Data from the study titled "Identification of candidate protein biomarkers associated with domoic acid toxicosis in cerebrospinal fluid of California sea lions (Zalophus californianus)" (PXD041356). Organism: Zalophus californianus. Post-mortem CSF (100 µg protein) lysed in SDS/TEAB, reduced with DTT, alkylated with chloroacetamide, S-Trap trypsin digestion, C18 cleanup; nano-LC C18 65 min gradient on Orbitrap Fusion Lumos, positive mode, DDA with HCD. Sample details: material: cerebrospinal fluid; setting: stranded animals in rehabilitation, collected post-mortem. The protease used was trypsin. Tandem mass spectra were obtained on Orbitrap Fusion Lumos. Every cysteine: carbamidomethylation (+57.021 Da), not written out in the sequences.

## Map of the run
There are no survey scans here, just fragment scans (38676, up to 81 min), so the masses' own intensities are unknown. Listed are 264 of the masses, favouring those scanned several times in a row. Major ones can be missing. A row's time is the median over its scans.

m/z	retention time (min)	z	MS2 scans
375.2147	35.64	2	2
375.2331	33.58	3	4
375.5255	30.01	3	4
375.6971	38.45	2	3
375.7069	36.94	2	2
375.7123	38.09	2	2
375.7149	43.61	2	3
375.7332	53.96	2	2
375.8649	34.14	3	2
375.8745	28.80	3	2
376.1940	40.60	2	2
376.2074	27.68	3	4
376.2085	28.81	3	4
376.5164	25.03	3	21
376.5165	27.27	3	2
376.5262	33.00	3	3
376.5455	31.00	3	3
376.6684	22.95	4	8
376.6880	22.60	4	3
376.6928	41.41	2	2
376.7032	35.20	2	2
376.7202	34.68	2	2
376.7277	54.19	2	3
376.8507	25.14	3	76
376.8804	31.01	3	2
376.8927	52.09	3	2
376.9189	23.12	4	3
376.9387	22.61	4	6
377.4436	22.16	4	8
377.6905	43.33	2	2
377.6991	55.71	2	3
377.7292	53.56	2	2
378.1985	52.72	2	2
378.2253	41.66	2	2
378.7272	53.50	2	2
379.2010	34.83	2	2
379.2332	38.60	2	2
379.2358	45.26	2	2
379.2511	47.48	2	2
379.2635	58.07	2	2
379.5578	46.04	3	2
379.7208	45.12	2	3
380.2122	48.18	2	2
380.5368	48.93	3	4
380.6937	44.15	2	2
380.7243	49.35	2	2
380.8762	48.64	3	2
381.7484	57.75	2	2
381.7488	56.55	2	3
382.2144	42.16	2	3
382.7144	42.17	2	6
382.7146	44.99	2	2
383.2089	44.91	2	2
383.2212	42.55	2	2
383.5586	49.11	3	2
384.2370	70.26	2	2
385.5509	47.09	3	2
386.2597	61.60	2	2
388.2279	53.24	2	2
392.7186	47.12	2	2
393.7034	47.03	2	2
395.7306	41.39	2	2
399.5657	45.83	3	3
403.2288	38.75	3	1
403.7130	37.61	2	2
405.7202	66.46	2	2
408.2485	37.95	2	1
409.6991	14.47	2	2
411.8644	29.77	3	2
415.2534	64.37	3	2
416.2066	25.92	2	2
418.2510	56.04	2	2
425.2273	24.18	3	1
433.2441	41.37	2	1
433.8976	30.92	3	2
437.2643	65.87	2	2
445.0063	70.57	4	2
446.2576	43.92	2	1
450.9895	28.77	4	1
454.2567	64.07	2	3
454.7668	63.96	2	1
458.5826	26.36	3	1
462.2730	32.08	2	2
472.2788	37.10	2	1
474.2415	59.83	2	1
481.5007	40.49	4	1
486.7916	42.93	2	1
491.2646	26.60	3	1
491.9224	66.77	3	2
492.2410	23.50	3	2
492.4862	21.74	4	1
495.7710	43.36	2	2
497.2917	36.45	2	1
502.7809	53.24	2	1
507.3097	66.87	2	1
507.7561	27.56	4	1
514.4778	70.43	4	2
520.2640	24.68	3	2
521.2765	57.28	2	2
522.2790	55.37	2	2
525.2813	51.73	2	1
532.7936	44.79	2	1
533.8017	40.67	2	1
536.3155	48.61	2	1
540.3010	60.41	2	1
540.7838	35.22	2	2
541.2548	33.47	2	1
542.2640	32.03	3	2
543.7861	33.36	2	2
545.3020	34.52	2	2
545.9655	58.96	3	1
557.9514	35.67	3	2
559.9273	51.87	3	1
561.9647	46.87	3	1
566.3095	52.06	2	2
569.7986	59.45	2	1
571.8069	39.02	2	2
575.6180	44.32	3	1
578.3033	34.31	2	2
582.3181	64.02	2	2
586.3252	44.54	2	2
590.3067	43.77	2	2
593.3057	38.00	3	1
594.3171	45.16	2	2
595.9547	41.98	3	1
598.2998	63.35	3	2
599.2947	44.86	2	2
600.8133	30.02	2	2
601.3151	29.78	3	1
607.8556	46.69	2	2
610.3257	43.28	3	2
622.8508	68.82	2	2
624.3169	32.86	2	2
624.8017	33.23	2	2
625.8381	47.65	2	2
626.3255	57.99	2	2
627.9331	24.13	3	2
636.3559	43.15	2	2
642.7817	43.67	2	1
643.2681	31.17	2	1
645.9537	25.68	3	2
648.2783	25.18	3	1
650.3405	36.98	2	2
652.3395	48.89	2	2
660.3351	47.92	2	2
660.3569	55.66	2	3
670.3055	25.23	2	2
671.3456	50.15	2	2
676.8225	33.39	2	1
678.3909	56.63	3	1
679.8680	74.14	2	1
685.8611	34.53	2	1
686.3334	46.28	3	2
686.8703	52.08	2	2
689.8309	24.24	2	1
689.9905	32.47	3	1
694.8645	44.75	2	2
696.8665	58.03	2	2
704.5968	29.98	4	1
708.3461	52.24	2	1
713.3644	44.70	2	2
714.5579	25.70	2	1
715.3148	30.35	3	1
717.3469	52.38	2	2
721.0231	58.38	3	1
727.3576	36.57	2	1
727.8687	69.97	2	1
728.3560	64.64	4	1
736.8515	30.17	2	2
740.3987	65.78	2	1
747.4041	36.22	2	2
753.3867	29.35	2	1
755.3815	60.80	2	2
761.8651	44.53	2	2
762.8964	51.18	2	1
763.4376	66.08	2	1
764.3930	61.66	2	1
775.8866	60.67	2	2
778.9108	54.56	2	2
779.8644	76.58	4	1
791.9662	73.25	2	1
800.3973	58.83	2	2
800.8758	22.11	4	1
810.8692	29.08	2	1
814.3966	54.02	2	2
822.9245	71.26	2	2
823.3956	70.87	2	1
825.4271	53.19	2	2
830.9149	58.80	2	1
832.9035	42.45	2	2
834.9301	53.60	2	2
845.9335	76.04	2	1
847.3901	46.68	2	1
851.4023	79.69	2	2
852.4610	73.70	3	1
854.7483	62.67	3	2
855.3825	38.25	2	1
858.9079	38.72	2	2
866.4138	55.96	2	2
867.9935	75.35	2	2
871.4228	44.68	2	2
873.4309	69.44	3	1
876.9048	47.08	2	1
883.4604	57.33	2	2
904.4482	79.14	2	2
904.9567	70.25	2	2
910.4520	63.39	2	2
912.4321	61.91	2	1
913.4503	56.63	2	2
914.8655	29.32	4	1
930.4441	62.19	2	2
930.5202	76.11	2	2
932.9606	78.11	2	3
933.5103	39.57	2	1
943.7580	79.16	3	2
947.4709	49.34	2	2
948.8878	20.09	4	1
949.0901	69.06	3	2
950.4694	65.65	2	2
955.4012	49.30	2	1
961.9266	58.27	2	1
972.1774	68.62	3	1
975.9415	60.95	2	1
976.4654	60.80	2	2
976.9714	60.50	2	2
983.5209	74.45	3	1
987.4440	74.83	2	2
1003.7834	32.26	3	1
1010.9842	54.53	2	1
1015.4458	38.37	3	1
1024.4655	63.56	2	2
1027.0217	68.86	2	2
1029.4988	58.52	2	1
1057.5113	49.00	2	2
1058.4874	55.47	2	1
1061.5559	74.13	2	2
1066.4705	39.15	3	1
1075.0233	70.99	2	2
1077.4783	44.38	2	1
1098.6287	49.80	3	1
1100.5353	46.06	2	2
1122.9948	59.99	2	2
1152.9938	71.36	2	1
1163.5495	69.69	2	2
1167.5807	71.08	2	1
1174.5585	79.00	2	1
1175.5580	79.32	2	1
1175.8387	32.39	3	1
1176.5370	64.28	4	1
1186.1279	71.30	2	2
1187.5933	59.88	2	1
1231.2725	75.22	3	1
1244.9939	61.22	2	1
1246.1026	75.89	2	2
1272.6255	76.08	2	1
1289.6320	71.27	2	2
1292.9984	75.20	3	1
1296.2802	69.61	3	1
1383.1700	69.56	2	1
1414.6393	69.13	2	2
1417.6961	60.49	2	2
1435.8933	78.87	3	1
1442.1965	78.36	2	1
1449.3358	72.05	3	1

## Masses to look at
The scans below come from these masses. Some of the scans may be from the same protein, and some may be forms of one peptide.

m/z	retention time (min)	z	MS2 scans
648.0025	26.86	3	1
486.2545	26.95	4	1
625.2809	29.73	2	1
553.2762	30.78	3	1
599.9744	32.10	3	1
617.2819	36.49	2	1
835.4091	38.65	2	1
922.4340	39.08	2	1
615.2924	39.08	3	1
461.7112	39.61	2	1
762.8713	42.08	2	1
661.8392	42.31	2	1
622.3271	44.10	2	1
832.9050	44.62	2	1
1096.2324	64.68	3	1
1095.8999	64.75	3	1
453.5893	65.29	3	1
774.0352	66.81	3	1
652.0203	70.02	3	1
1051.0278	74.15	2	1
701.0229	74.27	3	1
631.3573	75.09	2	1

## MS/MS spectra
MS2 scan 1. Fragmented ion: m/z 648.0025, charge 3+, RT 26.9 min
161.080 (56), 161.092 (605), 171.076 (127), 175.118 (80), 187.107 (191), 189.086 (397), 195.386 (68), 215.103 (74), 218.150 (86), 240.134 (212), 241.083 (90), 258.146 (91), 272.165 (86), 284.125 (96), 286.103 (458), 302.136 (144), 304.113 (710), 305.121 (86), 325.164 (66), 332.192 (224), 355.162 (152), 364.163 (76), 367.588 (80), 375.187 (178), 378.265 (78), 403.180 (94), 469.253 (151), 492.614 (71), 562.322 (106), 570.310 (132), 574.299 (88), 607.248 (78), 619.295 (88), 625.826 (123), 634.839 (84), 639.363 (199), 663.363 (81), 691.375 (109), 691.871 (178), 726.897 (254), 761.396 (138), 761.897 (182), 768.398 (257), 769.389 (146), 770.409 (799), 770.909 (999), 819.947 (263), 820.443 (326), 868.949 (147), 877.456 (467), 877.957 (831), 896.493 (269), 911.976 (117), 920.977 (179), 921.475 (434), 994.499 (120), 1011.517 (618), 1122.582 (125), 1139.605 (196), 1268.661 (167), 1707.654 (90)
Assignments:
m/z 218.150: y2
m/z 332.192: y3
m/z 469.253: y4
m/z 639.363: y6
m/z 768.398: y7
m/z 896.493: y8
m/z 1011.517: y9
m/z 1139.605: y10
m/z 570.310: y10++
m/z 1268.661: y11
m/z 634.839: y11++
m/z 691.375: y12++
m/z 726.897: y13++
m/z 770.409: y14++
m/z 819.947: y15++
m/z 877.456: y16++
m/z 920.977: y17++
m/z 189.086: b2
m/z 304.113: b3
m/z 403.180: b4
m/z 994.499: y9-NH3
m/z 1122.582: y10-NH3
m/z 625.826: y11-H2O++
m/z 761.396: y14-H2O++
m/z 761.897: y14-NH3++
m/z 868.949: y16-NH3++
m/z 911.976: y17-H2O++
m/z 171.076: b2-H2O
m/z 286.103: b3-H2O
m/z 161.092: a2
m/z 375.187: a4
m/z 187.107: VS internal
m/z 215.103: DV internal
m/z 240.134: EK-H2O internal
m/z 258.146: EK internal
m/z 284.125: SDV-H2O internal
m/z 302.136: SDV internal
m/z 691.871: y12++ 13C
m/z 770.909: y14++ 13C
m/z 820.443: y15++ 13C
m/z 877.957: y16++ 13C
Sequences that fit:
* TSDVSAIEKN[+0.9840]KEGLHNAK, 0.98

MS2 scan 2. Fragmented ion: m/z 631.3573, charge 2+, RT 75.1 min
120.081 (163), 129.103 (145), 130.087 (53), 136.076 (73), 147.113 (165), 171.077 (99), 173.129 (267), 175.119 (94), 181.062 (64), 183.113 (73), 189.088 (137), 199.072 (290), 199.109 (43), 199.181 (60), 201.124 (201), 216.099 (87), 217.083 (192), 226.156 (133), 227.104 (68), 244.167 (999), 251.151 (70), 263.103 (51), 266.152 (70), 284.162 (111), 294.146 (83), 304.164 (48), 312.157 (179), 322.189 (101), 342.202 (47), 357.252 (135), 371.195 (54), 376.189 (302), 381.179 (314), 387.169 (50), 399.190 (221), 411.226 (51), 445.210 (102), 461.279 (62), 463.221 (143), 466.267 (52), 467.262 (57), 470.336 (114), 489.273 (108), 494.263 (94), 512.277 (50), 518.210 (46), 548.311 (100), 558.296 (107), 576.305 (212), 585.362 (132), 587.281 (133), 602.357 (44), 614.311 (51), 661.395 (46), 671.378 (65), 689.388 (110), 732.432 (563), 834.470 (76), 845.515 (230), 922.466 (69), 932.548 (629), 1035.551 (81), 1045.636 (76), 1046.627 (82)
Assignments:
m/z 147.113: y1
m/z 244.167: y2
m/z 357.252: y3
m/z 470.336: y4
m/z 585.362: y5
m/z 732.432: y6
m/z 845.515: y7
m/z 932.548: y8
m/z 1045.636: y9
m/z 217.083: b2
m/z 129.103: y1-H2O
m/z 130.087: y1-NH3
m/z 226.156: y2-H2O
m/z 199.072: b2-H2O
m/z 312.157: b3-H2O
m/z 399.190: b4-H2O
m/z 512.277: b5-H2O
m/z 189.088: a2
m/z 173.129: SI-CO internal
m/z 183.113: SI-H2O internal
m/z 201.124: SI internal
m/z 263.103: FD internal
m/z 342.202: DLL internal
m/z 376.189: LFD internal
m/z 461.279: ISLF internal
m/z 463.221: SLFD internal
m/z 489.273: LFDL internal
m/z 120.081: imm(F)
Sequences that fit:
* ESISLFDLLPK, 0.99

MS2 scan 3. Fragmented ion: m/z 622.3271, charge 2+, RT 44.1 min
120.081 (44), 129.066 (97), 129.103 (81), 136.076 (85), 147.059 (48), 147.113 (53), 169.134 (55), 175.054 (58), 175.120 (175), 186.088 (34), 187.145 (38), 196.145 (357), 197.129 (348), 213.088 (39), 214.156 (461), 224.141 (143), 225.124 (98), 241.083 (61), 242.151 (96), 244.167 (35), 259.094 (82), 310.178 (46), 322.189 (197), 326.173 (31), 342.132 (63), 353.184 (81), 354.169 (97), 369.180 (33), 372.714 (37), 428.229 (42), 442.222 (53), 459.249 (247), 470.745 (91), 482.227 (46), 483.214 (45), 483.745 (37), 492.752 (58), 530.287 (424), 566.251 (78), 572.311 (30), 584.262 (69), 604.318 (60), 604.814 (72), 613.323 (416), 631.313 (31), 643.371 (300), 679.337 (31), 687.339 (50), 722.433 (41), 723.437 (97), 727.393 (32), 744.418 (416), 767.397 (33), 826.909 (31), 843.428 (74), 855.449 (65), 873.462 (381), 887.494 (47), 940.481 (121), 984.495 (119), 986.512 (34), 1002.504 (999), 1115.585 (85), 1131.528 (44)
Assignments:
m/z 175.120: y1
m/z 322.189: y2
m/z 459.249: y3
m/z 530.287: y4
m/z 643.371: y5
m/z 744.418: y6
m/z 372.714: y6++
m/z 873.462: y7
m/z 1002.504: y8
m/z 1115.585: y9
m/z 242.151: b2
m/z 442.222: y3-NH3
m/z 727.393: y6-NH3
m/z 855.449: y7-H2O
m/z 428.229: y7-H2O++
m/z 984.495: y8-H2O
m/z 492.752: y8-H2O++
m/z 224.141: b2-H2O
m/z 225.124: b2-NH3
m/z 353.184: b3-H2O
m/z 354.169: b3-NH3
m/z 482.227: b4-H2O
m/z 483.214: b4-NH3
m/z 584.262: b5-NH3
m/z 767.397: b7-H2O
m/z 214.156: a2
m/z 613.323: precursor-H2O++
m/z 241.083: EE-H2O internal
m/z 259.094: EE internal
m/z 120.081: imm(F)
Sequences that fit:
* QIEETLAHFR, 0.99

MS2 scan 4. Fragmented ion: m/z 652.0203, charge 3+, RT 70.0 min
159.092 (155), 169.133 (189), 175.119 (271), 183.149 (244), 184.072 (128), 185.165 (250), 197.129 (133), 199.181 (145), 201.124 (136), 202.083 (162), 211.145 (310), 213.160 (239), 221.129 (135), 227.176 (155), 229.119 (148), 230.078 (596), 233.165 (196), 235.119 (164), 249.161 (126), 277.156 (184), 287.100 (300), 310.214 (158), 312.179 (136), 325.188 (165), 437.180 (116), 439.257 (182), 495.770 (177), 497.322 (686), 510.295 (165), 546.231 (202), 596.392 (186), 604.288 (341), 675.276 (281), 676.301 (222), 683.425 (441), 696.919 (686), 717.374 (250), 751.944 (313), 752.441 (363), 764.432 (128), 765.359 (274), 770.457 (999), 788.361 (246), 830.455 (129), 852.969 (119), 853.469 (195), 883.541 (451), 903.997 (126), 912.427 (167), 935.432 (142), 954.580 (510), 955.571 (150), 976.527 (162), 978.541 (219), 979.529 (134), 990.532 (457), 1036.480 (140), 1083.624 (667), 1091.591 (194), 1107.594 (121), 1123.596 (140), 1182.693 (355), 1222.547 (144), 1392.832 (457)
Assignments:
m/z 497.322: y4
m/z 596.392: y5
m/z 683.425: y6
m/z 770.457: y7
m/z 883.541: y8
m/z 954.580: y9
m/z 1083.624: y10
m/z 1182.693: y11
m/z 1392.832: y13
m/z 696.919: y13++
m/z 230.078: b2
m/z 287.100: b3
m/z 752.441: y7-H2O
m/z 751.944: y14-H2O++
m/z 202.083: a2
m/z 169.133: VP-CO internal
m/z 183.149: PL-CO internal
m/z 185.165: LV-CO internal
m/z 197.129: VP internal
m/z 201.124: LS internal
m/z 211.145: PL internal
m/z 213.160: LV internal
m/z 229.119: VE internal
m/z 310.214: PLV internal
m/z 439.257: PLVE internal
m/z 510.295: PLVEA internal
Sequences that fit:
* NDGFQPLVEALSSVPRPK, 0.99

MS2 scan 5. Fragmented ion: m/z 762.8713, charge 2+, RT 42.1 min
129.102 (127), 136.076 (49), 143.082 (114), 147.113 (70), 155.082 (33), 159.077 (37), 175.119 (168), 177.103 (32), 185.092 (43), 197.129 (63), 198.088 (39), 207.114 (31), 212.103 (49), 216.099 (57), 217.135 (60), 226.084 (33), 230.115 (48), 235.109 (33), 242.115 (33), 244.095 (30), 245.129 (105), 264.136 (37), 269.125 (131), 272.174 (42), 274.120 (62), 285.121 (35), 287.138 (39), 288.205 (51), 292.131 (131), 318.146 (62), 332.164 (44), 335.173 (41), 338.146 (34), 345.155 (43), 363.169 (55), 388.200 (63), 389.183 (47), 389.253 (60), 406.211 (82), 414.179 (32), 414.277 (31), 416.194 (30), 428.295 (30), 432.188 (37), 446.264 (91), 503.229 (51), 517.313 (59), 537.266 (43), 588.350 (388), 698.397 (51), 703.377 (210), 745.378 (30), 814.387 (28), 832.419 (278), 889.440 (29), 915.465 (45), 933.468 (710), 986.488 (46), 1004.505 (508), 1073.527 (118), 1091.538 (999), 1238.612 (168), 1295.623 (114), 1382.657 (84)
Assignments:
m/z 175.119: y1
m/z 288.205: y2
m/z 389.253: y3
m/z 517.313: y4
m/z 588.350: y5
m/z 703.377: y6
m/z 832.419: y7
m/z 933.468: y8
m/z 1004.505: y9
m/z 1091.538: y10
m/z 1238.612: y11
m/z 1295.623: y12
m/z 1382.657: y13
m/z 143.082: b2
m/z 230.115: b3
m/z 287.138: b4
m/z 915.465: y8-H2O
m/z 986.488: y9-H2O
m/z 1073.527: y10-H2O
m/z 537.266: y10-H2O++
m/z 212.103: b3-H2O
m/z 269.125: b4-H2O
m/z 416.194: b5-H2O
m/z 503.229: b6-H2O
m/z 159.077: AS internal
m/z 198.088: ASG-H2O internal
m/z 207.114: FS-CO internal
m/z 216.099: ASG internal
m/z 235.109: FS internal
m/z 274.120: SGF-H2O internal
m/z 292.131: SGF internal
m/z 363.169: ASGF internal
Sequences that fit:
* AASGFSATEDAQTLR, 0.99

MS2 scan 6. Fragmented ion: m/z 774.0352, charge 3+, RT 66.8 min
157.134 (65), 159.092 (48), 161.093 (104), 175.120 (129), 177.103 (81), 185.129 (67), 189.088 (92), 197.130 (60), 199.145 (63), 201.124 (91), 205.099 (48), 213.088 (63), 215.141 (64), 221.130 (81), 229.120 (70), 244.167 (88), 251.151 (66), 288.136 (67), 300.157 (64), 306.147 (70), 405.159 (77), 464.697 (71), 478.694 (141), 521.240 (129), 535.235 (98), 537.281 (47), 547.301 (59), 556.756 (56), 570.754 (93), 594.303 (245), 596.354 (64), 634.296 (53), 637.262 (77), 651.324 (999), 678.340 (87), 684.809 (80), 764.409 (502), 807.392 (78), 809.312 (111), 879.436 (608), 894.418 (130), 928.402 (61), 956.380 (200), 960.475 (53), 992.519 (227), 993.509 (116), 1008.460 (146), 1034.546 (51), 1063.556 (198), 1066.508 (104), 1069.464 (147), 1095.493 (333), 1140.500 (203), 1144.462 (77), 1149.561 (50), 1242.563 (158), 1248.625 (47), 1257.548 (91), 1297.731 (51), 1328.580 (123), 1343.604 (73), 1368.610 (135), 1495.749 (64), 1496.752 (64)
Assignments:
m/z 175.120: y1
m/z 537.281: y4
m/z 594.303: y5
m/z 651.324: y6
m/z 764.409: y7
m/z 879.436: y8
m/z 992.519: y9
m/z 1063.556: y10
m/z 1495.749: y14
m/z 960.475: y18++
m/z 1066.508: y20++
m/z 189.088: b2
m/z 1144.462: b11
m/z 1257.548: b12
m/z 1328.580: b13
m/z 634.296: y6-NH3
m/z 161.093: a2
m/z 157.134: LA-CO internal
m/z 185.129: LA internal
m/z 201.124: LD-CO internal
m/z 213.088: PD internal
m/z 229.120: LD internal
m/z 300.157: ALD internal
m/z 637.262: PDGTEH internal
m/z 1496.752: y14 13C
Sequences that fit:
* STPDGTEHGDFLALDLGGTNFR, 0.99

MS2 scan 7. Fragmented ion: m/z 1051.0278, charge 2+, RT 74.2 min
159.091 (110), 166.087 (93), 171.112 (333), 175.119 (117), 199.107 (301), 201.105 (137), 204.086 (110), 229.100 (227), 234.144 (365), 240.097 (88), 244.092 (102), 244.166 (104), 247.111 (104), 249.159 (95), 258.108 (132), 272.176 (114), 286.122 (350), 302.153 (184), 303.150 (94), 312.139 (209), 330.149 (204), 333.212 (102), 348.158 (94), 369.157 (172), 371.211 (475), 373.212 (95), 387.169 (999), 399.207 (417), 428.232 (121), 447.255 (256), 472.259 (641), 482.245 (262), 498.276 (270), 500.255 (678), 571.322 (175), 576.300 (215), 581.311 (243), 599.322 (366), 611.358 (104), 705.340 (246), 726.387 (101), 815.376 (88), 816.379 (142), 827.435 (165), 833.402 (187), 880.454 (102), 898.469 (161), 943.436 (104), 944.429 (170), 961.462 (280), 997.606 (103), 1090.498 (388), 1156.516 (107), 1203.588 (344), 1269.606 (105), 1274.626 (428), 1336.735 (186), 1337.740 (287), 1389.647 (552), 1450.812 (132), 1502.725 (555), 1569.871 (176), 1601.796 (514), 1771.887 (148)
Assignments:
m/z 234.144: y2
m/z 333.212: y3
m/z 447.255: y4
m/z 576.300: y5
m/z 705.340: y6
m/z 833.402: y7
m/z 961.462: y8
m/z 1090.498: y9
m/z 1203.588: y10
m/z 1274.626: y11
m/z 1389.647: y12
m/z 1502.725: y13
m/z 1601.796: y14
m/z 1771.887: y16
m/z 199.107: b2
m/z 330.149: b3
m/z 387.169: b4
m/z 500.255: b5
m/z 599.322: b6
m/z 827.435: b8
m/z 898.469: b9
m/z 815.376: y7-H2O
m/z 816.379: y7-NH3
m/z 943.436: y8-H2O
m/z 944.429: y8-NH3
m/z 312.139: b3-H2O
m/z 369.157: b4-H2O
m/z 482.245: b5-H2O
m/z 581.311: b6-H2O
m/z 880.454: b9-H2O
m/z 171.112: a2
m/z 302.153: a3
m/z 472.259: a5
m/z 571.322: a6
m/z 201.105: PM-CO internal
m/z 229.100: PM internal
m/z 240.097: EQ-H2O internal
m/z 244.092: EN internal
m/z 258.108: EQ internal
m/z 286.122: PMG internal
m/z 399.207: PMGI internal
m/z 498.276: PMGIV internal
m/z 611.358: PMGIVL internal
Sequences that fit:
* TPMGIVLDALEQQEENVSK, 0.99

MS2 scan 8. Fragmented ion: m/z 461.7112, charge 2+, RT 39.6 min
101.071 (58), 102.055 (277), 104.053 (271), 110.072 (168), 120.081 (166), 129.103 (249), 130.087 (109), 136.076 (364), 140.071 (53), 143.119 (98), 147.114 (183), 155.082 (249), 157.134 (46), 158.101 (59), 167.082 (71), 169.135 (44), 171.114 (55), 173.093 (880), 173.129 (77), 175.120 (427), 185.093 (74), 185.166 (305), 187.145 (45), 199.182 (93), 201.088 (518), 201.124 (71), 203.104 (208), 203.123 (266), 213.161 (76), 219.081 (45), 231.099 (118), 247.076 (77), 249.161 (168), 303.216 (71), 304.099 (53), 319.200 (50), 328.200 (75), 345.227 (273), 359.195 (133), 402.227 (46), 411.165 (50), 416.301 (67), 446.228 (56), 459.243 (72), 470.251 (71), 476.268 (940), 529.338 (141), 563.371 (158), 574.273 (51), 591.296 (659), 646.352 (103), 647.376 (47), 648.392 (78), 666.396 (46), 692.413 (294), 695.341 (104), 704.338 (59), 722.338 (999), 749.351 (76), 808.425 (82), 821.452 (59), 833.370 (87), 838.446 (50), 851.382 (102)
Assignments:
m/z 175.120: y1
m/z 345.227: y3
m/z 476.268: y4
m/z 591.296: y5
m/z 722.338: y6
m/z 851.382: y7
m/z 201.088: b2
m/z 328.200: y3-NH3
m/z 459.243: y4-NH3
m/z 574.273: y5-NH3
m/z 833.370: y7-H2O
m/z 173.093: a2
m/z 143.119: GL-CO internal
m/z 171.114: GL internal
m/z 219.081: MD-CO internal
m/z 247.076: MD internal
m/z 304.099: DMG internal
m/z 102.055: imm(E)
m/z 104.053: imm(M)
Sequences that fit:
* AEMDMGLR, 0.99

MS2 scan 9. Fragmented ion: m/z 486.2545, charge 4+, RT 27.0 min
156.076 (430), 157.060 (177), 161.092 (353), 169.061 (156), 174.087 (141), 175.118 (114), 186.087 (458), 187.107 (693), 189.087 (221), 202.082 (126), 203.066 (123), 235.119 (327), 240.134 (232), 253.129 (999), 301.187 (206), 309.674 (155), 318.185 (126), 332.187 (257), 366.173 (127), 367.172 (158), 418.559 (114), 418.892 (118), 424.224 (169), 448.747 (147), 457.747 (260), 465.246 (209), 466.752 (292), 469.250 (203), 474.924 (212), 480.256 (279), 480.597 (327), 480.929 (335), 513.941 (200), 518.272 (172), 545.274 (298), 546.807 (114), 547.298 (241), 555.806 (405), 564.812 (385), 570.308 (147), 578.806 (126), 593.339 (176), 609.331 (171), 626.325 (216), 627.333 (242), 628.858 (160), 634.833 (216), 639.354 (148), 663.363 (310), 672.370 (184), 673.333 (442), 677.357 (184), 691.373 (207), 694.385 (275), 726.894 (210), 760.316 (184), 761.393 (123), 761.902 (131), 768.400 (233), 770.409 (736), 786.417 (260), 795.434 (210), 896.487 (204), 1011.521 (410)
The same neutral mass as scan 1, at another charge and at about the same time. Shared peaks include scan 1's y7, y8, y9, y10++, y11++, y12++, y13++ and y14++.
Assignments:
m/z 332.187: y3
m/z 469.250: y4
m/z 639.354: y6
m/z 768.400: y7
m/z 896.487: y8
m/z 448.747: y8++
m/z 1011.521: y9
m/z 570.308: y10++
m/z 634.833: y11++
m/z 691.373: y12++
m/z 726.894: y13++
m/z 770.409: y14++
m/z 513.941: y14+++
m/z 189.087: b2
m/z 626.325: y11-NH3++
m/z 761.393: y14-H2O++
m/z 761.902: y14-NH3++
m/z 161.092: a2
Sequences that fit:
* TSDVSAIEKN[+0.9840]KEGLHNAK, 0.98

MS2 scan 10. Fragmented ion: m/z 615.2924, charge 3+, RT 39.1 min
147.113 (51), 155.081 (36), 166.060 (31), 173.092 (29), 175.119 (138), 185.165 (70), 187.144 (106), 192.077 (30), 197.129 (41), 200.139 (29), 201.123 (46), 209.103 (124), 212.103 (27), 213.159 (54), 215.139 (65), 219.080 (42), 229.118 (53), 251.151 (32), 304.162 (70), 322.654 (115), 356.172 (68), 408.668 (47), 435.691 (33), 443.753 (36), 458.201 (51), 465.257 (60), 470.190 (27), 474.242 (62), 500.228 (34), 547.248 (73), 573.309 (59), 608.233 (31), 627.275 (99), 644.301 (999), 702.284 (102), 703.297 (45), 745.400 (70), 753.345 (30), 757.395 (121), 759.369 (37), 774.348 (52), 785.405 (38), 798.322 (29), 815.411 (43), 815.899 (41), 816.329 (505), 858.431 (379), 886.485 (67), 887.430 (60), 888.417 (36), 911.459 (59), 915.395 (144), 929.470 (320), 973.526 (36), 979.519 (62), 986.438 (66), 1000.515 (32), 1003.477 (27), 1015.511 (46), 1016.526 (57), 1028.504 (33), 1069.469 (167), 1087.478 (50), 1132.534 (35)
Assignments:
m/z 175.119: y1
m/z 304.162: y2
m/z 547.248: y4
m/z 644.301: y5
m/z 322.654: y5++
m/z 858.431: y7
m/z 929.470: y8
m/z 209.103: b2
m/z 356.172: b3
m/z 500.228: b5
m/z 702.284: b7
m/z 816.329: b8
m/z 408.668: b8++
m/z 915.395: b9
m/z 458.201: b9++
m/z 986.438: b10
m/z 1087.478: b11
m/z 627.275: y5-NH3
m/z 911.459: y8-H2O
m/z 798.322: b8-H2O
m/z 1069.469: b11-H2O
m/z 155.081: AT-H2O internal
m/z 173.092: AT internal
m/z 187.144: TI-CO internal
m/z 197.129: TI-H2O internal
m/z 212.103: PN internal
m/z 215.139: TI internal
m/z 470.190: PNEE internal
Sequences that fit:
* AHFGSSDNVATIPNEER, 0.99

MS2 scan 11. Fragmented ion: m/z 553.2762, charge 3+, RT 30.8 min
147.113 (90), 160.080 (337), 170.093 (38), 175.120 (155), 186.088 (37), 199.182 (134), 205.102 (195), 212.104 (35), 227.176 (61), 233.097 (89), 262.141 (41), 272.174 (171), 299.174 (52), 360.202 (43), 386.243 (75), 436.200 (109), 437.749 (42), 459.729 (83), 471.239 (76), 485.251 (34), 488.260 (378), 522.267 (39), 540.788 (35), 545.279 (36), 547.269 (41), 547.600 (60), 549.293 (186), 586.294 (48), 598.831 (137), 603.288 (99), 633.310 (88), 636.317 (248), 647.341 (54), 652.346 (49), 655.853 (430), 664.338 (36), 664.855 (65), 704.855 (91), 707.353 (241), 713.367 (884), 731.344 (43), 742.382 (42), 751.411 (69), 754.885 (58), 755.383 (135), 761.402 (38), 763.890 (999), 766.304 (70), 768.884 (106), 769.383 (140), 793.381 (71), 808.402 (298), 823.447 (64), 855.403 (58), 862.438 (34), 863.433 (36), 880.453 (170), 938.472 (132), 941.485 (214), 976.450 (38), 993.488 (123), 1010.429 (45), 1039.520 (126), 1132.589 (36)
Assignments:
m/z 175.120: y1
m/z 360.202: y3
m/z 488.260: y4
m/z 603.288: y5
m/z 731.344: y6
m/z 941.485: y8
m/z 549.293: y9++
m/z 598.831: y10++
m/z 655.853: y11++
m/z 713.367: y12++
m/z 763.890: y13++
m/z 233.097: b2
m/z 540.788: y9-NH3++
m/z 647.341: y11-NH3++
m/z 704.855: y12-NH3++
m/z 754.885: y13-H2O++
m/z 755.383: y13-NH3++
m/z 205.102: a2
m/z 547.269: precursor-H2O+++
m/z 547.600: precursor-NH3+++
m/z 186.088: QG internal
m/z 485.251: DNVR internal
Sequences that fit:
* MTDNVRPLQDQGQR, 0.99
Likely co-fragmented peptide: LLEVEHPAAK (2+), giving y1 147.113, b2 227.176, y4 386.243, y6 652.346, y7 751.411, y8 880.453

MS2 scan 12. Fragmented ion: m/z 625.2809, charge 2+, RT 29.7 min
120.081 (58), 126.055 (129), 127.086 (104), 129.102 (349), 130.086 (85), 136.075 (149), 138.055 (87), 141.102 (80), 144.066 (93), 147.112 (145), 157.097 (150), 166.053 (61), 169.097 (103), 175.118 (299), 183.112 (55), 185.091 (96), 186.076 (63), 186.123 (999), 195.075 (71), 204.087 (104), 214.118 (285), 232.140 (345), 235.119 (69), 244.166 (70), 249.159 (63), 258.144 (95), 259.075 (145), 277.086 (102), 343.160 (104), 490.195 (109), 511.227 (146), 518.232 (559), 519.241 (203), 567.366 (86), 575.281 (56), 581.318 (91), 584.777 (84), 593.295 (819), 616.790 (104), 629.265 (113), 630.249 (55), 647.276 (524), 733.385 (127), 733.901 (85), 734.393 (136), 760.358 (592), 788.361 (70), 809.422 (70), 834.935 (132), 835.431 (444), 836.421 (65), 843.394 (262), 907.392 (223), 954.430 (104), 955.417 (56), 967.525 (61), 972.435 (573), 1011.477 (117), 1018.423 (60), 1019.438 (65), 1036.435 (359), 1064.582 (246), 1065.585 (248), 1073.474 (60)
Assignments:
m/z 175.118: y1
m/z 232.140: y2
m/z 518.232: y5
m/z 647.276: y6
m/z 760.358: y7
m/z 907.392: y8
m/z 1036.435: y9
m/z 214.118: b2
m/z 343.160: b3
m/z 490.195: b4
m/z 629.265: y6-H2O
m/z 630.249: y6-NH3
m/z 843.394: y8-CH4SO
m/z 972.435: y9-CH4SO
m/z 186.123: a2
Sequences that fit:
* NVEM[+15.9949]LEGNDGR, 0.99

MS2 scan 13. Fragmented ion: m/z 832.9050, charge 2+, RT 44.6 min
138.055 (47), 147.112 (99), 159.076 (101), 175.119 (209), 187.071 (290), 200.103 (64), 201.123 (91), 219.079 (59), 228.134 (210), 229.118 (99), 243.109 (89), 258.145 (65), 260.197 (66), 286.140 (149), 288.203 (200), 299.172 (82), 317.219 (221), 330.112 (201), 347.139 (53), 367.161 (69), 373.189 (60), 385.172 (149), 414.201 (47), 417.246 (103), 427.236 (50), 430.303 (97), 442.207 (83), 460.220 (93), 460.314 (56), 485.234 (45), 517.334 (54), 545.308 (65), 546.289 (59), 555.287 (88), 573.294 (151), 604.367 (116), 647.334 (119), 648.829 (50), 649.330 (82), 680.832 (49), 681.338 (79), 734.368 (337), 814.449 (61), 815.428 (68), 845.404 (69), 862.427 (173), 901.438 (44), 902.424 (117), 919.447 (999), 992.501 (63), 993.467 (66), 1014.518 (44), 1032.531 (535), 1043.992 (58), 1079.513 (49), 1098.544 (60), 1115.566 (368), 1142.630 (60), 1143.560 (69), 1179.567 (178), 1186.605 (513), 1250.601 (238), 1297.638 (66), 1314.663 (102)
Assignments:
m/z 175.119: y1
m/z 288.203: y2
m/z 417.246: y3
m/z 187.071: b2
m/z 286.140: b3
m/z 159.076: a2
m/z 258.145: a3
Sequences that fit:
* EGVELCPGDKYELR, 0.60

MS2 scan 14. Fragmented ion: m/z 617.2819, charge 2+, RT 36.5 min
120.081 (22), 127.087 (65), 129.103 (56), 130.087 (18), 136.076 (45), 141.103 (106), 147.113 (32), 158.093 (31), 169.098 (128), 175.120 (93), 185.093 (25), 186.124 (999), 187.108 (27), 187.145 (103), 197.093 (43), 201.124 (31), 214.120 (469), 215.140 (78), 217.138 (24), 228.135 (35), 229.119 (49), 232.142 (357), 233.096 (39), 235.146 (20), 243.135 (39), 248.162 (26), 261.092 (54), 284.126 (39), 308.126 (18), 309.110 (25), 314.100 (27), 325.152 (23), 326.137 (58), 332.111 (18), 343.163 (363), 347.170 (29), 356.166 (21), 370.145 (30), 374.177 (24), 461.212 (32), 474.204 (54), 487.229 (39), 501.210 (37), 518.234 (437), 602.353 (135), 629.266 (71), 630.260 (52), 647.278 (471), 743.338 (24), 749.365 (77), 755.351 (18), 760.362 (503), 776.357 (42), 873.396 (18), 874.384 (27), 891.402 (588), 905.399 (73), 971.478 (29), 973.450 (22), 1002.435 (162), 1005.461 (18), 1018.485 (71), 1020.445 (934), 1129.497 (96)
Relative to scan 12, this peptide measures about 16.00 Da lighter. The peaks in common include that scan's b2, b3, y1, y2, y5, y6 and y7. Shifted by that mass: scan 12's b4 to 474.204, y8 to 891.402, y9 to 1020.445.
Assignments:
m/z 175.120: y1
m/z 232.142: y2
m/z 347.170: y3
m/z 461.212: y4
m/z 518.234: y5
m/z 647.278: y6
m/z 760.362: y7
m/z 891.402: y8
m/z 1020.445: y9
m/z 214.120: b2
m/z 343.163: b3
m/z 474.204: b4
m/z 158.093: y1-NH3
m/z 501.210: y5-NH3
m/z 629.266: y6-H2O
m/z 743.338: y7-NH3
m/z 873.396: y8-H2O
m/z 874.384: y8-NH3
m/z 197.093: b2-NH3
m/z 325.152: b3-H2O
m/z 326.137: b3-NH3
m/z 186.124: a2
m/z 201.124: VE-CO internal
m/z 215.140: LE-CO internal
m/z 229.119: VE internal
m/z 233.096: EM-CO internal
m/z 243.135: LE internal
m/z 261.092: EM internal
m/z 356.166: EML-H2O internal
m/z 374.177: EML internal
Sequences that fit:
* NVEMLEGNDGR, 0.99

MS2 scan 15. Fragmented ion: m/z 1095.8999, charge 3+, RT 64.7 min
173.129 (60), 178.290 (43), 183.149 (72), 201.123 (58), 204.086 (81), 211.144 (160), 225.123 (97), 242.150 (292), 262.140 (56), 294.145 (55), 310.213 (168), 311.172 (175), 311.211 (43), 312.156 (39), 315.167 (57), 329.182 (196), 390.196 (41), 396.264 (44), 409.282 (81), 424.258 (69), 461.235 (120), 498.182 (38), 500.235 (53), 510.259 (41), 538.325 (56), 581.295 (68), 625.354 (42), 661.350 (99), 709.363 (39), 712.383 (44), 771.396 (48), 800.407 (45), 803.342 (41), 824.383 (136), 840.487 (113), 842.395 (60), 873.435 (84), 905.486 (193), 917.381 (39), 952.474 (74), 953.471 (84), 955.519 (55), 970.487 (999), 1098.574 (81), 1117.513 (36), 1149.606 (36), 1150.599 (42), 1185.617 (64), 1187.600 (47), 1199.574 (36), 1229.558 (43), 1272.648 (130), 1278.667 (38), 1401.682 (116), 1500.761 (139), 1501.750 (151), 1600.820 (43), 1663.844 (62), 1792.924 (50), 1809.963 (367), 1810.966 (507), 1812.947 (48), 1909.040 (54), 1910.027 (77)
Assignments:
m/z 262.140: y2
m/z 390.196: y3
m/z 461.235: y4
m/z 661.350: y6
m/z 873.435: y8
m/z 970.487: y9
m/z 1098.574: y10
m/z 1185.617: y11
m/z 1272.648: y12
m/z 1401.682: y13
m/z 1500.761: y14
m/z 800.407: y15++
m/z 1809.963: y17
m/z 905.486: y17++
m/z 1909.040: y18
m/z 242.150: b2
m/z 329.182: b3
m/z 952.474: y9-H2O
m/z 953.471: y9-NH3
m/z 1792.924: y17-NH3
m/z 225.123: b2-NH3
m/z 311.172: b3-H2O
m/z 312.156: b3-NH3
m/z 424.258: b4-H2O
m/z 842.395: b8-NH3
m/z 1149.606: b22-NH3++
m/z 173.129: SL-CO internal
m/z 183.149: PL-CO internal
m/z 201.123: SL internal
m/z 211.144: PL internal
m/z 310.213: LVP internal
m/z 315.167: SLN internal
m/z 409.282: VPLV internal
m/z 510.259: PPDTV internal
m/z 538.325: PLVVE internal
m/z 581.295: PPDTVA internal
m/z 625.354: PLVVES internal
m/z 1810.966: y17 13C
Sequences that fit:
* LQSLNSSEDSTTLVPLVVESSKPPDTVAQDK selected as M+1, 0.90
* LQSLN[+0.9840]SSEDSTTLVPLVVESSKPPDTVAQDK, 0.10
The 1 Da shift has two readings: isotope or deamidation.

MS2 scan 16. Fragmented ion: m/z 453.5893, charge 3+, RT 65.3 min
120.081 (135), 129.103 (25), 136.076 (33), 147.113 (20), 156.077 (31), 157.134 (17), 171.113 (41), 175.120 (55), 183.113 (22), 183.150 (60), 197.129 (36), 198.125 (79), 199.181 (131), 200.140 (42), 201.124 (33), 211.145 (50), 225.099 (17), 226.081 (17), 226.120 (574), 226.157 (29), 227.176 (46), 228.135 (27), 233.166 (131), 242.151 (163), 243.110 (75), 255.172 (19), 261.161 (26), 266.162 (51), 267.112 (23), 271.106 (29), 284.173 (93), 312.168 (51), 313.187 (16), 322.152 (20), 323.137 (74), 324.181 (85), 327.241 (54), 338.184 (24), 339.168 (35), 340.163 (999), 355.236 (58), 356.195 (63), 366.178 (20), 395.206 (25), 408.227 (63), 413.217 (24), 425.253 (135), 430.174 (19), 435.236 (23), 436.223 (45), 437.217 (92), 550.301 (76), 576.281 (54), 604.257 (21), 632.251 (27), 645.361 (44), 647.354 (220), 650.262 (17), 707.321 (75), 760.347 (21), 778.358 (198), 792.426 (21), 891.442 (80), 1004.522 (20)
Assignments:
m/z 147.113: y1
m/z 284.173: y2
m/z 647.354: y5
m/z 324.181: y5++
m/z 228.135: b2
m/z 129.103: y1-H2O
m/z 266.162: y2-H2O
m/z 339.168: b3-H2O
m/z 200.140: a2
m/z 136.076: imm(Y)
Sequences that fit:
* QVEKRATYVHK, 0.35

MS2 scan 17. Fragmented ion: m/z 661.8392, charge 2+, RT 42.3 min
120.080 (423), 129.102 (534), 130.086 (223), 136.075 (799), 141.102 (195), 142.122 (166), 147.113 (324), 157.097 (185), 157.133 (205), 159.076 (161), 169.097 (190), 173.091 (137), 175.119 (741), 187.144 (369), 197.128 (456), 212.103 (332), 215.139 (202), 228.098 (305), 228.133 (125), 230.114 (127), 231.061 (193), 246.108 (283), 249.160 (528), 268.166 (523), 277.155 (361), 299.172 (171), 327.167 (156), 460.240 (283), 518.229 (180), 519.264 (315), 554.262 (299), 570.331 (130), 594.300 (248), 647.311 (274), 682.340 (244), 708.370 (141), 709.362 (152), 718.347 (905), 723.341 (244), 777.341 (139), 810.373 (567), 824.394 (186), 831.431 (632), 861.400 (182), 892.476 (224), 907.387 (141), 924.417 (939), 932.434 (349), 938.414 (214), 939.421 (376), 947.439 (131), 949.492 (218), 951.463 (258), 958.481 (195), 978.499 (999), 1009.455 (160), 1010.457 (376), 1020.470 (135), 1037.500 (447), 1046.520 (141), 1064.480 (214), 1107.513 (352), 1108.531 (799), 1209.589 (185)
Assignments:
m/z 175.119: y1
m/z 647.311: y5
m/z 718.347: y6
m/z 831.431: y7
m/z 978.499: y8
m/z 159.076: b2
m/z 246.108: b3
m/z 228.098: b3-H2O
m/z 327.167: b4-H2O
m/z 120.080: imm(F)
Sequences that fit:
* TGSVFLAQTQDR, 0.99

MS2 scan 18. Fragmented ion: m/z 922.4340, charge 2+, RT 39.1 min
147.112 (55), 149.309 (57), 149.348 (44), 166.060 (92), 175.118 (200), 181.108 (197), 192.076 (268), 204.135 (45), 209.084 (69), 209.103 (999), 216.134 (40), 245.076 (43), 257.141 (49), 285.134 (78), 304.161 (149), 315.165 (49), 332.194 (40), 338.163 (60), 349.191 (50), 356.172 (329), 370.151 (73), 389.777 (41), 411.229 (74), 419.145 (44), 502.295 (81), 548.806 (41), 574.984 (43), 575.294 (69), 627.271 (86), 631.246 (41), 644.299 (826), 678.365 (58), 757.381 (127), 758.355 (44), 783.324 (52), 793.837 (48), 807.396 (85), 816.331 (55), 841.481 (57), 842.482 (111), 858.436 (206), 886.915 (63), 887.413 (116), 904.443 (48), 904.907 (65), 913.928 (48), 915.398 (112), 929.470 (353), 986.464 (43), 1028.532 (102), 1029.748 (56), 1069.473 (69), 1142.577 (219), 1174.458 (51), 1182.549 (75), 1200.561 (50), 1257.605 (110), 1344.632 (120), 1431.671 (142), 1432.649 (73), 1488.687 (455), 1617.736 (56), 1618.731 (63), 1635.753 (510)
The same neutral mass as scan 10, in a different charge state and at about the same time. The peaks in common include that scan's b3, b8, b9, y1, y2, y5, y7 and y8.
Assignments:
m/z 175.118: y1
m/z 304.161: y2
m/z 644.299: y5
m/z 757.381: y6
m/z 858.436: y7
m/z 929.470: y8
m/z 1028.532: y9
m/z 1142.577: y10
m/z 1257.605: y11
m/z 1344.632: y12
m/z 1431.671: y13
m/z 1488.687: y14
m/z 1635.753: y15
m/z 886.915: y16++
m/z 209.103: b2
m/z 356.172: b3
m/z 816.331: b8
m/z 915.398: b9
m/z 1200.561: b12
m/z 627.271: y5-NH3
m/z 1617.736: y15-H2O
m/z 1618.731: y15-NH3
m/z 338.163: b3-H2O
m/z 1069.473: b11-H2O
m/z 1182.549: b12-H2O
m/z 181.108: a2
m/z 257.141: HF-CO internal
m/z 285.134: HF internal
m/z 887.413: y16++ 13C
Sequences that fit:
* AHFGSSDNVATIPNEER, 0.99

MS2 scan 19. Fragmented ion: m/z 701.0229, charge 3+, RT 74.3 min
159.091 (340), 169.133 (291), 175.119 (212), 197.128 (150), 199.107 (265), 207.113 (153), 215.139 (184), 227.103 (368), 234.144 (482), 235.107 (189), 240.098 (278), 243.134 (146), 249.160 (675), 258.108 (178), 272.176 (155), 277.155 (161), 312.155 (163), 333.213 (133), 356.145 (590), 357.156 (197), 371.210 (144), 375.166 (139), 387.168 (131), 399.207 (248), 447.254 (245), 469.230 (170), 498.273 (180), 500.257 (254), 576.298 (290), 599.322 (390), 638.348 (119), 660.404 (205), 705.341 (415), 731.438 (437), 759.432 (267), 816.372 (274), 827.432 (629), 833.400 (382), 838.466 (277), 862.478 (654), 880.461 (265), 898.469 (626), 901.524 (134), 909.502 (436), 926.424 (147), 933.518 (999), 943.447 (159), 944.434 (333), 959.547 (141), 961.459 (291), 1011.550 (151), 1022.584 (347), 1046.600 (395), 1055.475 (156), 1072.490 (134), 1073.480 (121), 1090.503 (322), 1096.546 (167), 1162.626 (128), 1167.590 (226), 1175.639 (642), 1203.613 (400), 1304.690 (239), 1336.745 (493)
Same neutral mass as scan 7, at another charge and at about the same time. Shared peaks include that scan's y2, y3, y4, y5, y6, y7, y8 and y9.
Assignments:
m/z 234.144: y2
m/z 333.213: y3
m/z 447.254: y4
m/z 576.298: y5
m/z 705.341: y6
m/z 833.400: y7
m/z 961.459: y8
m/z 1090.503: y9
m/z 199.107: b2
m/z 387.168: b4
m/z 500.257: b5
m/z 599.322: b6
m/z 827.432: b8
m/z 898.469: b9
m/z 1011.550: b10
m/z 816.372: y7-NH3
m/z 943.447: y8-H2O
m/z 944.434: y8-NH3
m/z 1072.490: y9-H2O
m/z 1073.480: y9-NH3
m/z 880.461: b9-H2O
m/z 399.207: PMGI internal
m/z 498.273: PMGIV internal
Sequences that fit:
* TPMGIVLDALEQQEENVSK, 0.99
Likely co-fragmented peptide: LYSTWIGGSILASLDTFKK (3+), giving b2 277.155, y5 638.348, y7 838.466, y8 909.502, y9 1022.584, y13 1336.745

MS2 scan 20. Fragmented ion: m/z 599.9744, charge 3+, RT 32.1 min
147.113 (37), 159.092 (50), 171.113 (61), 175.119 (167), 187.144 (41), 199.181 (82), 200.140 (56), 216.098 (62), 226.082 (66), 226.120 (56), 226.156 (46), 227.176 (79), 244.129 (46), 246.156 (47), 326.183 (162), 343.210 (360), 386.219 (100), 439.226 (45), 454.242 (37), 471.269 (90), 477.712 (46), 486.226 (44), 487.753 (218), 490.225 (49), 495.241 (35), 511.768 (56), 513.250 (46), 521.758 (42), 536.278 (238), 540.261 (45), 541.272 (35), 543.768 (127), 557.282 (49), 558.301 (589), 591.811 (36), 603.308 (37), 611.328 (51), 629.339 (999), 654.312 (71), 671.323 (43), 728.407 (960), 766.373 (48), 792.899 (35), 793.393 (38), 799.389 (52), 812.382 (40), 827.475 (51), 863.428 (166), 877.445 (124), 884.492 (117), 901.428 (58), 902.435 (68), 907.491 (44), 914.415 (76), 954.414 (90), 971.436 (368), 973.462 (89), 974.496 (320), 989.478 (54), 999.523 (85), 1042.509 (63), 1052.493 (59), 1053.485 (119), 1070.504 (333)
Assignments:
m/z 175.119: y1
m/z 246.156: y2
m/z 343.210: y3
m/z 471.269: y4
m/z 558.301: y5
m/z 629.339: y6
m/z 728.407: y7
m/z 827.475: y8
m/z 884.492: y9
m/z 999.523: y10
m/z 200.140: b2
m/z 386.219: b3
m/z 557.282: b5
m/z 671.323: b6
m/z 799.389: b7
m/z 914.415: b8
m/z 971.436: b9
m/z 486.226: b9++
m/z 1070.504: b10
m/z 326.183: y3-NH3
m/z 454.242: y4-NH3
m/z 541.272: y5-NH3
m/z 611.328: y6-H2O
m/z 540.261: b5-NH3
m/z 954.414: b9-NH3
m/z 477.712: b9-NH3++
m/z 1052.493: b10-H2O
m/z 1053.485: b10-NH3
m/z 1042.509: a10
m/z 171.113: VA internal
m/z 216.098: SQ internal
m/z 226.120: QP internal
m/z 159.092: imm(W)
Sequences that fit:
* KAWGNNQDGVVASQPAR, 0.99

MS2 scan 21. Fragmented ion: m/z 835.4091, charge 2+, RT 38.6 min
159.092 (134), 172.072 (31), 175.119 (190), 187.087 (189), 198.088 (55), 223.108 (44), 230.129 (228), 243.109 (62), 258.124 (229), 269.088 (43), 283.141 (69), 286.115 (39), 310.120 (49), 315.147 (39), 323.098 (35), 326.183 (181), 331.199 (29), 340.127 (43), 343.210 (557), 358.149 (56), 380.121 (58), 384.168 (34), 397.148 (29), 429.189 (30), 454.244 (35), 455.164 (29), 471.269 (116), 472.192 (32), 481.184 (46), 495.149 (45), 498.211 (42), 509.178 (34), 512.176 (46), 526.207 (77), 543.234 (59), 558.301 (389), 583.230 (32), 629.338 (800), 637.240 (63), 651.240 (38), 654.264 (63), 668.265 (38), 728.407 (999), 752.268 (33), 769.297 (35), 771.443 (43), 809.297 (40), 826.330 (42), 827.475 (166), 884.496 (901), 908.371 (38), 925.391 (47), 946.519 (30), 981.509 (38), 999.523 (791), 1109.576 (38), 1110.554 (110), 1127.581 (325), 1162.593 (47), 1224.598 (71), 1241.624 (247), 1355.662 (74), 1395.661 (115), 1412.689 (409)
Compared with scan 20, the neutral mass is about 128.10 Da lighter. Recurring here: scan 20's y3, y4, y5, y6, y7, y8, y9 and y10. Moved by the same mass: scan 20's b3 to 258.124 (b2 here), b5 to 429.189 (b4 here), b6 to 543.234 (b5 here).
Assignments:
m/z 175.119: y1
m/z 343.210: y3
m/z 471.269: y4
m/z 558.301: y5
m/z 629.338: y6
m/z 728.407: y7
m/z 827.475: y8
m/z 884.496: y9
m/z 999.523: y10
m/z 1127.581: y11
m/z 1241.624: y12
m/z 1355.662: y13
m/z 1412.689: y14
m/z 258.124: b2
m/z 315.147: b3
m/z 429.189: b4
m/z 543.234: b5
m/z 326.183: y3-NH3
m/z 454.244: y4-NH3
m/z 981.509: y10-H2O
m/z 1109.576: y11-H2O
m/z 1110.554: y11-NH3
m/z 1224.598: y12-NH3
m/z 1395.661: y14-NH3
m/z 526.207: b5-NH3
m/z 654.264: b6-NH3
m/z 769.297: b7-NH3
m/z 230.129: a2
m/z 172.072: GN internal
m/z 243.109: NQ internal
m/z 286.115: GNN internal
m/z 358.149: WGN internal
m/z 472.192: WGNN internal
m/z 159.092: imm(W)
Sequences that fit:
* AWGNNQDGVVASQPAR, 0.99

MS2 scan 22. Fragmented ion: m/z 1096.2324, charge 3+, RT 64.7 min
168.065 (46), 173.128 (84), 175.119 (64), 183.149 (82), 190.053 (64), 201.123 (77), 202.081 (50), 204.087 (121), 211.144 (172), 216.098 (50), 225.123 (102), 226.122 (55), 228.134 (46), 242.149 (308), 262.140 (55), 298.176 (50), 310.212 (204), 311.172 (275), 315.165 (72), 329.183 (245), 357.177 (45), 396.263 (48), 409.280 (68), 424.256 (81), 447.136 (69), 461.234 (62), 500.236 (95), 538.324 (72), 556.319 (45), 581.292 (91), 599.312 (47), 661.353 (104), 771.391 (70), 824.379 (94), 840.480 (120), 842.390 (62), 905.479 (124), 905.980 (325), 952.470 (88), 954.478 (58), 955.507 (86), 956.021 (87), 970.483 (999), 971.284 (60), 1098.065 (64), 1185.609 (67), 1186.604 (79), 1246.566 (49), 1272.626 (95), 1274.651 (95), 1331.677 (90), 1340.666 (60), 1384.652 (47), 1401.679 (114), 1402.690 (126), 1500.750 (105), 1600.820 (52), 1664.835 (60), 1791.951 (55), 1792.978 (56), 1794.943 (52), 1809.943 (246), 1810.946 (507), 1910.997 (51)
Assignments:
m/z 262.140: y2
m/z 461.234: y4
m/z 661.353: y6
m/z 970.483: y9
m/z 1185.609: y11
m/z 1272.626: y12
m/z 1401.679: y13
m/z 1500.750: y14
m/z 1809.943: y17
m/z 905.479: y17++
m/z 242.149: b2
m/z 329.183: b3
m/z 556.319: b5
m/z 952.470: y9-H2O
m/z 1384.652: y13-NH3
m/z 1791.951: y17-H2O
m/z 225.123: b2-NH3
m/z 311.172: b3-H2O
m/z 424.256: b4-H2O
m/z 842.390: b8-NH3
m/z 1246.566: b12-NH3
m/z 173.128: SL-CO internal
m/z 183.149: PL-CO internal
m/z 201.123: SL internal
m/z 202.081: NS internal
m/z 211.144: PL internal
m/z 216.098: QS internal
m/z 228.134: LN internal
m/z 310.212: LVP internal
m/z 315.165: SLN internal
m/z 409.280: VPLV internal
m/z 538.324: PLVVE internal
m/z 581.292: PPDTVA internal
m/z 905.980: y17++ 13C
m/z 1186.604: y11 13C
m/z 1402.690: y13 13C
m/z 1810.946: y17 13C
Sequences that fit:
* LQSLNSSEDSTTLVPLVVESSKPPDTVAQDK selected as M+2, 0.45
* LQSLN[+0.9840]SSEDSTTLVPLVVESSKPPDTVAQDK selected as M+1, 0.45
The 1 Da shift has two readings: isotope or deamidation.

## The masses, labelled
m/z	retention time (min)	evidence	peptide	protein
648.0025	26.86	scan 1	TSDVSAIEKN[+0.9840]KEGLHNAK	HK1
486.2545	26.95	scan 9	TSDVSAIEKN[+0.9840]KEGLHNAK	HK1
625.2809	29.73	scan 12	NVEM[+15.9949]LEGNDGR	HK1
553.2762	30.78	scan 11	MTDNVRPLQDQGQR	CA4
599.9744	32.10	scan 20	KAWGNNQDGVVASQPAR	SNAP25
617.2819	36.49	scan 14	NVEMLEGNDGR	HK1
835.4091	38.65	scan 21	AWGNNQDGVVASQPAR	SNAP25
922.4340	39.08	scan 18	AHFGSSDNVATIPNEER	FAM169A
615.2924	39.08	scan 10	AHFGSSDNVATIPNEER	FAM169A
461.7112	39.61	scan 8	AEMDMGLR	HK1
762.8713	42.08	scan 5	AASGFSATEDAQTLR	ANXA4
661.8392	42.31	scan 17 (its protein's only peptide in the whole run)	TGSVFLAQTQDR	PDPR (rests on one peptide)
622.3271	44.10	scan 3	QIEETLAHFR	HK1
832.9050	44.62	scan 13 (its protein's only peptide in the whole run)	EGVELCPGDKYELR (uncertain)	OBSL1, if the peptide is right (rests on one peptide)
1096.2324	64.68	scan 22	LQSLNSSEDSTTLVPLVVESSKPPDTVAQDK selected as M+2 (uncertain)	FAM169A
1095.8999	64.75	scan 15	LQSLNSSEDSTTLVPLVVESSKPPDTVAQDK selected as M+1	FAM169A
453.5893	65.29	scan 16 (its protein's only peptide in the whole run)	QVEKRATYVHK (only a guess)	XIRP2, if the peptide is right (rests on one peptide)
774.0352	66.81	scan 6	STPDGTEHGDFLALDLGGTNFR	HK1
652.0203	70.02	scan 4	NDGFQPLVEALSSVPRPK	CA4
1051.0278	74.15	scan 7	TPMGIVLDALEQQEENVSK	ARL6IP5
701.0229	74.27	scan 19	TPMGIVLDALEQQEENVSK	ARL6IP5
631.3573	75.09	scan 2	ESISLFDLLPK	CA4

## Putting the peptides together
- Scans 1, 3, 6, 8, 9, 12 and 14: 5 peptides of hexokinase (HK1, A0A6J2DCL2). These scans cover residues 354-371, 487-496, 511-518, 536-557 and 710-720 of its 935 residues.
- Scans 2, 4 and 11: 3 peptides of Carbonic anhydrase (CA4, A0A6J2DTA5). These scans cover residues 177-194, 201-211 and 267-280 of its 313 residues.
- Scans 10, 15, 18 and 22: 2 peptides of Soluble lamin-associated protein of 75 kDa isoform X1 (FAM169A, A0A6J2E1Y7). These scans cover residues 506-536 and 570-586 of its 718 residues.
- Scans 20 and 21: 2 peptides of Multifunctional fusion protein (SNAP25, A0A6J2FDT2). These scans cover residues 103-119 of its 206 residues.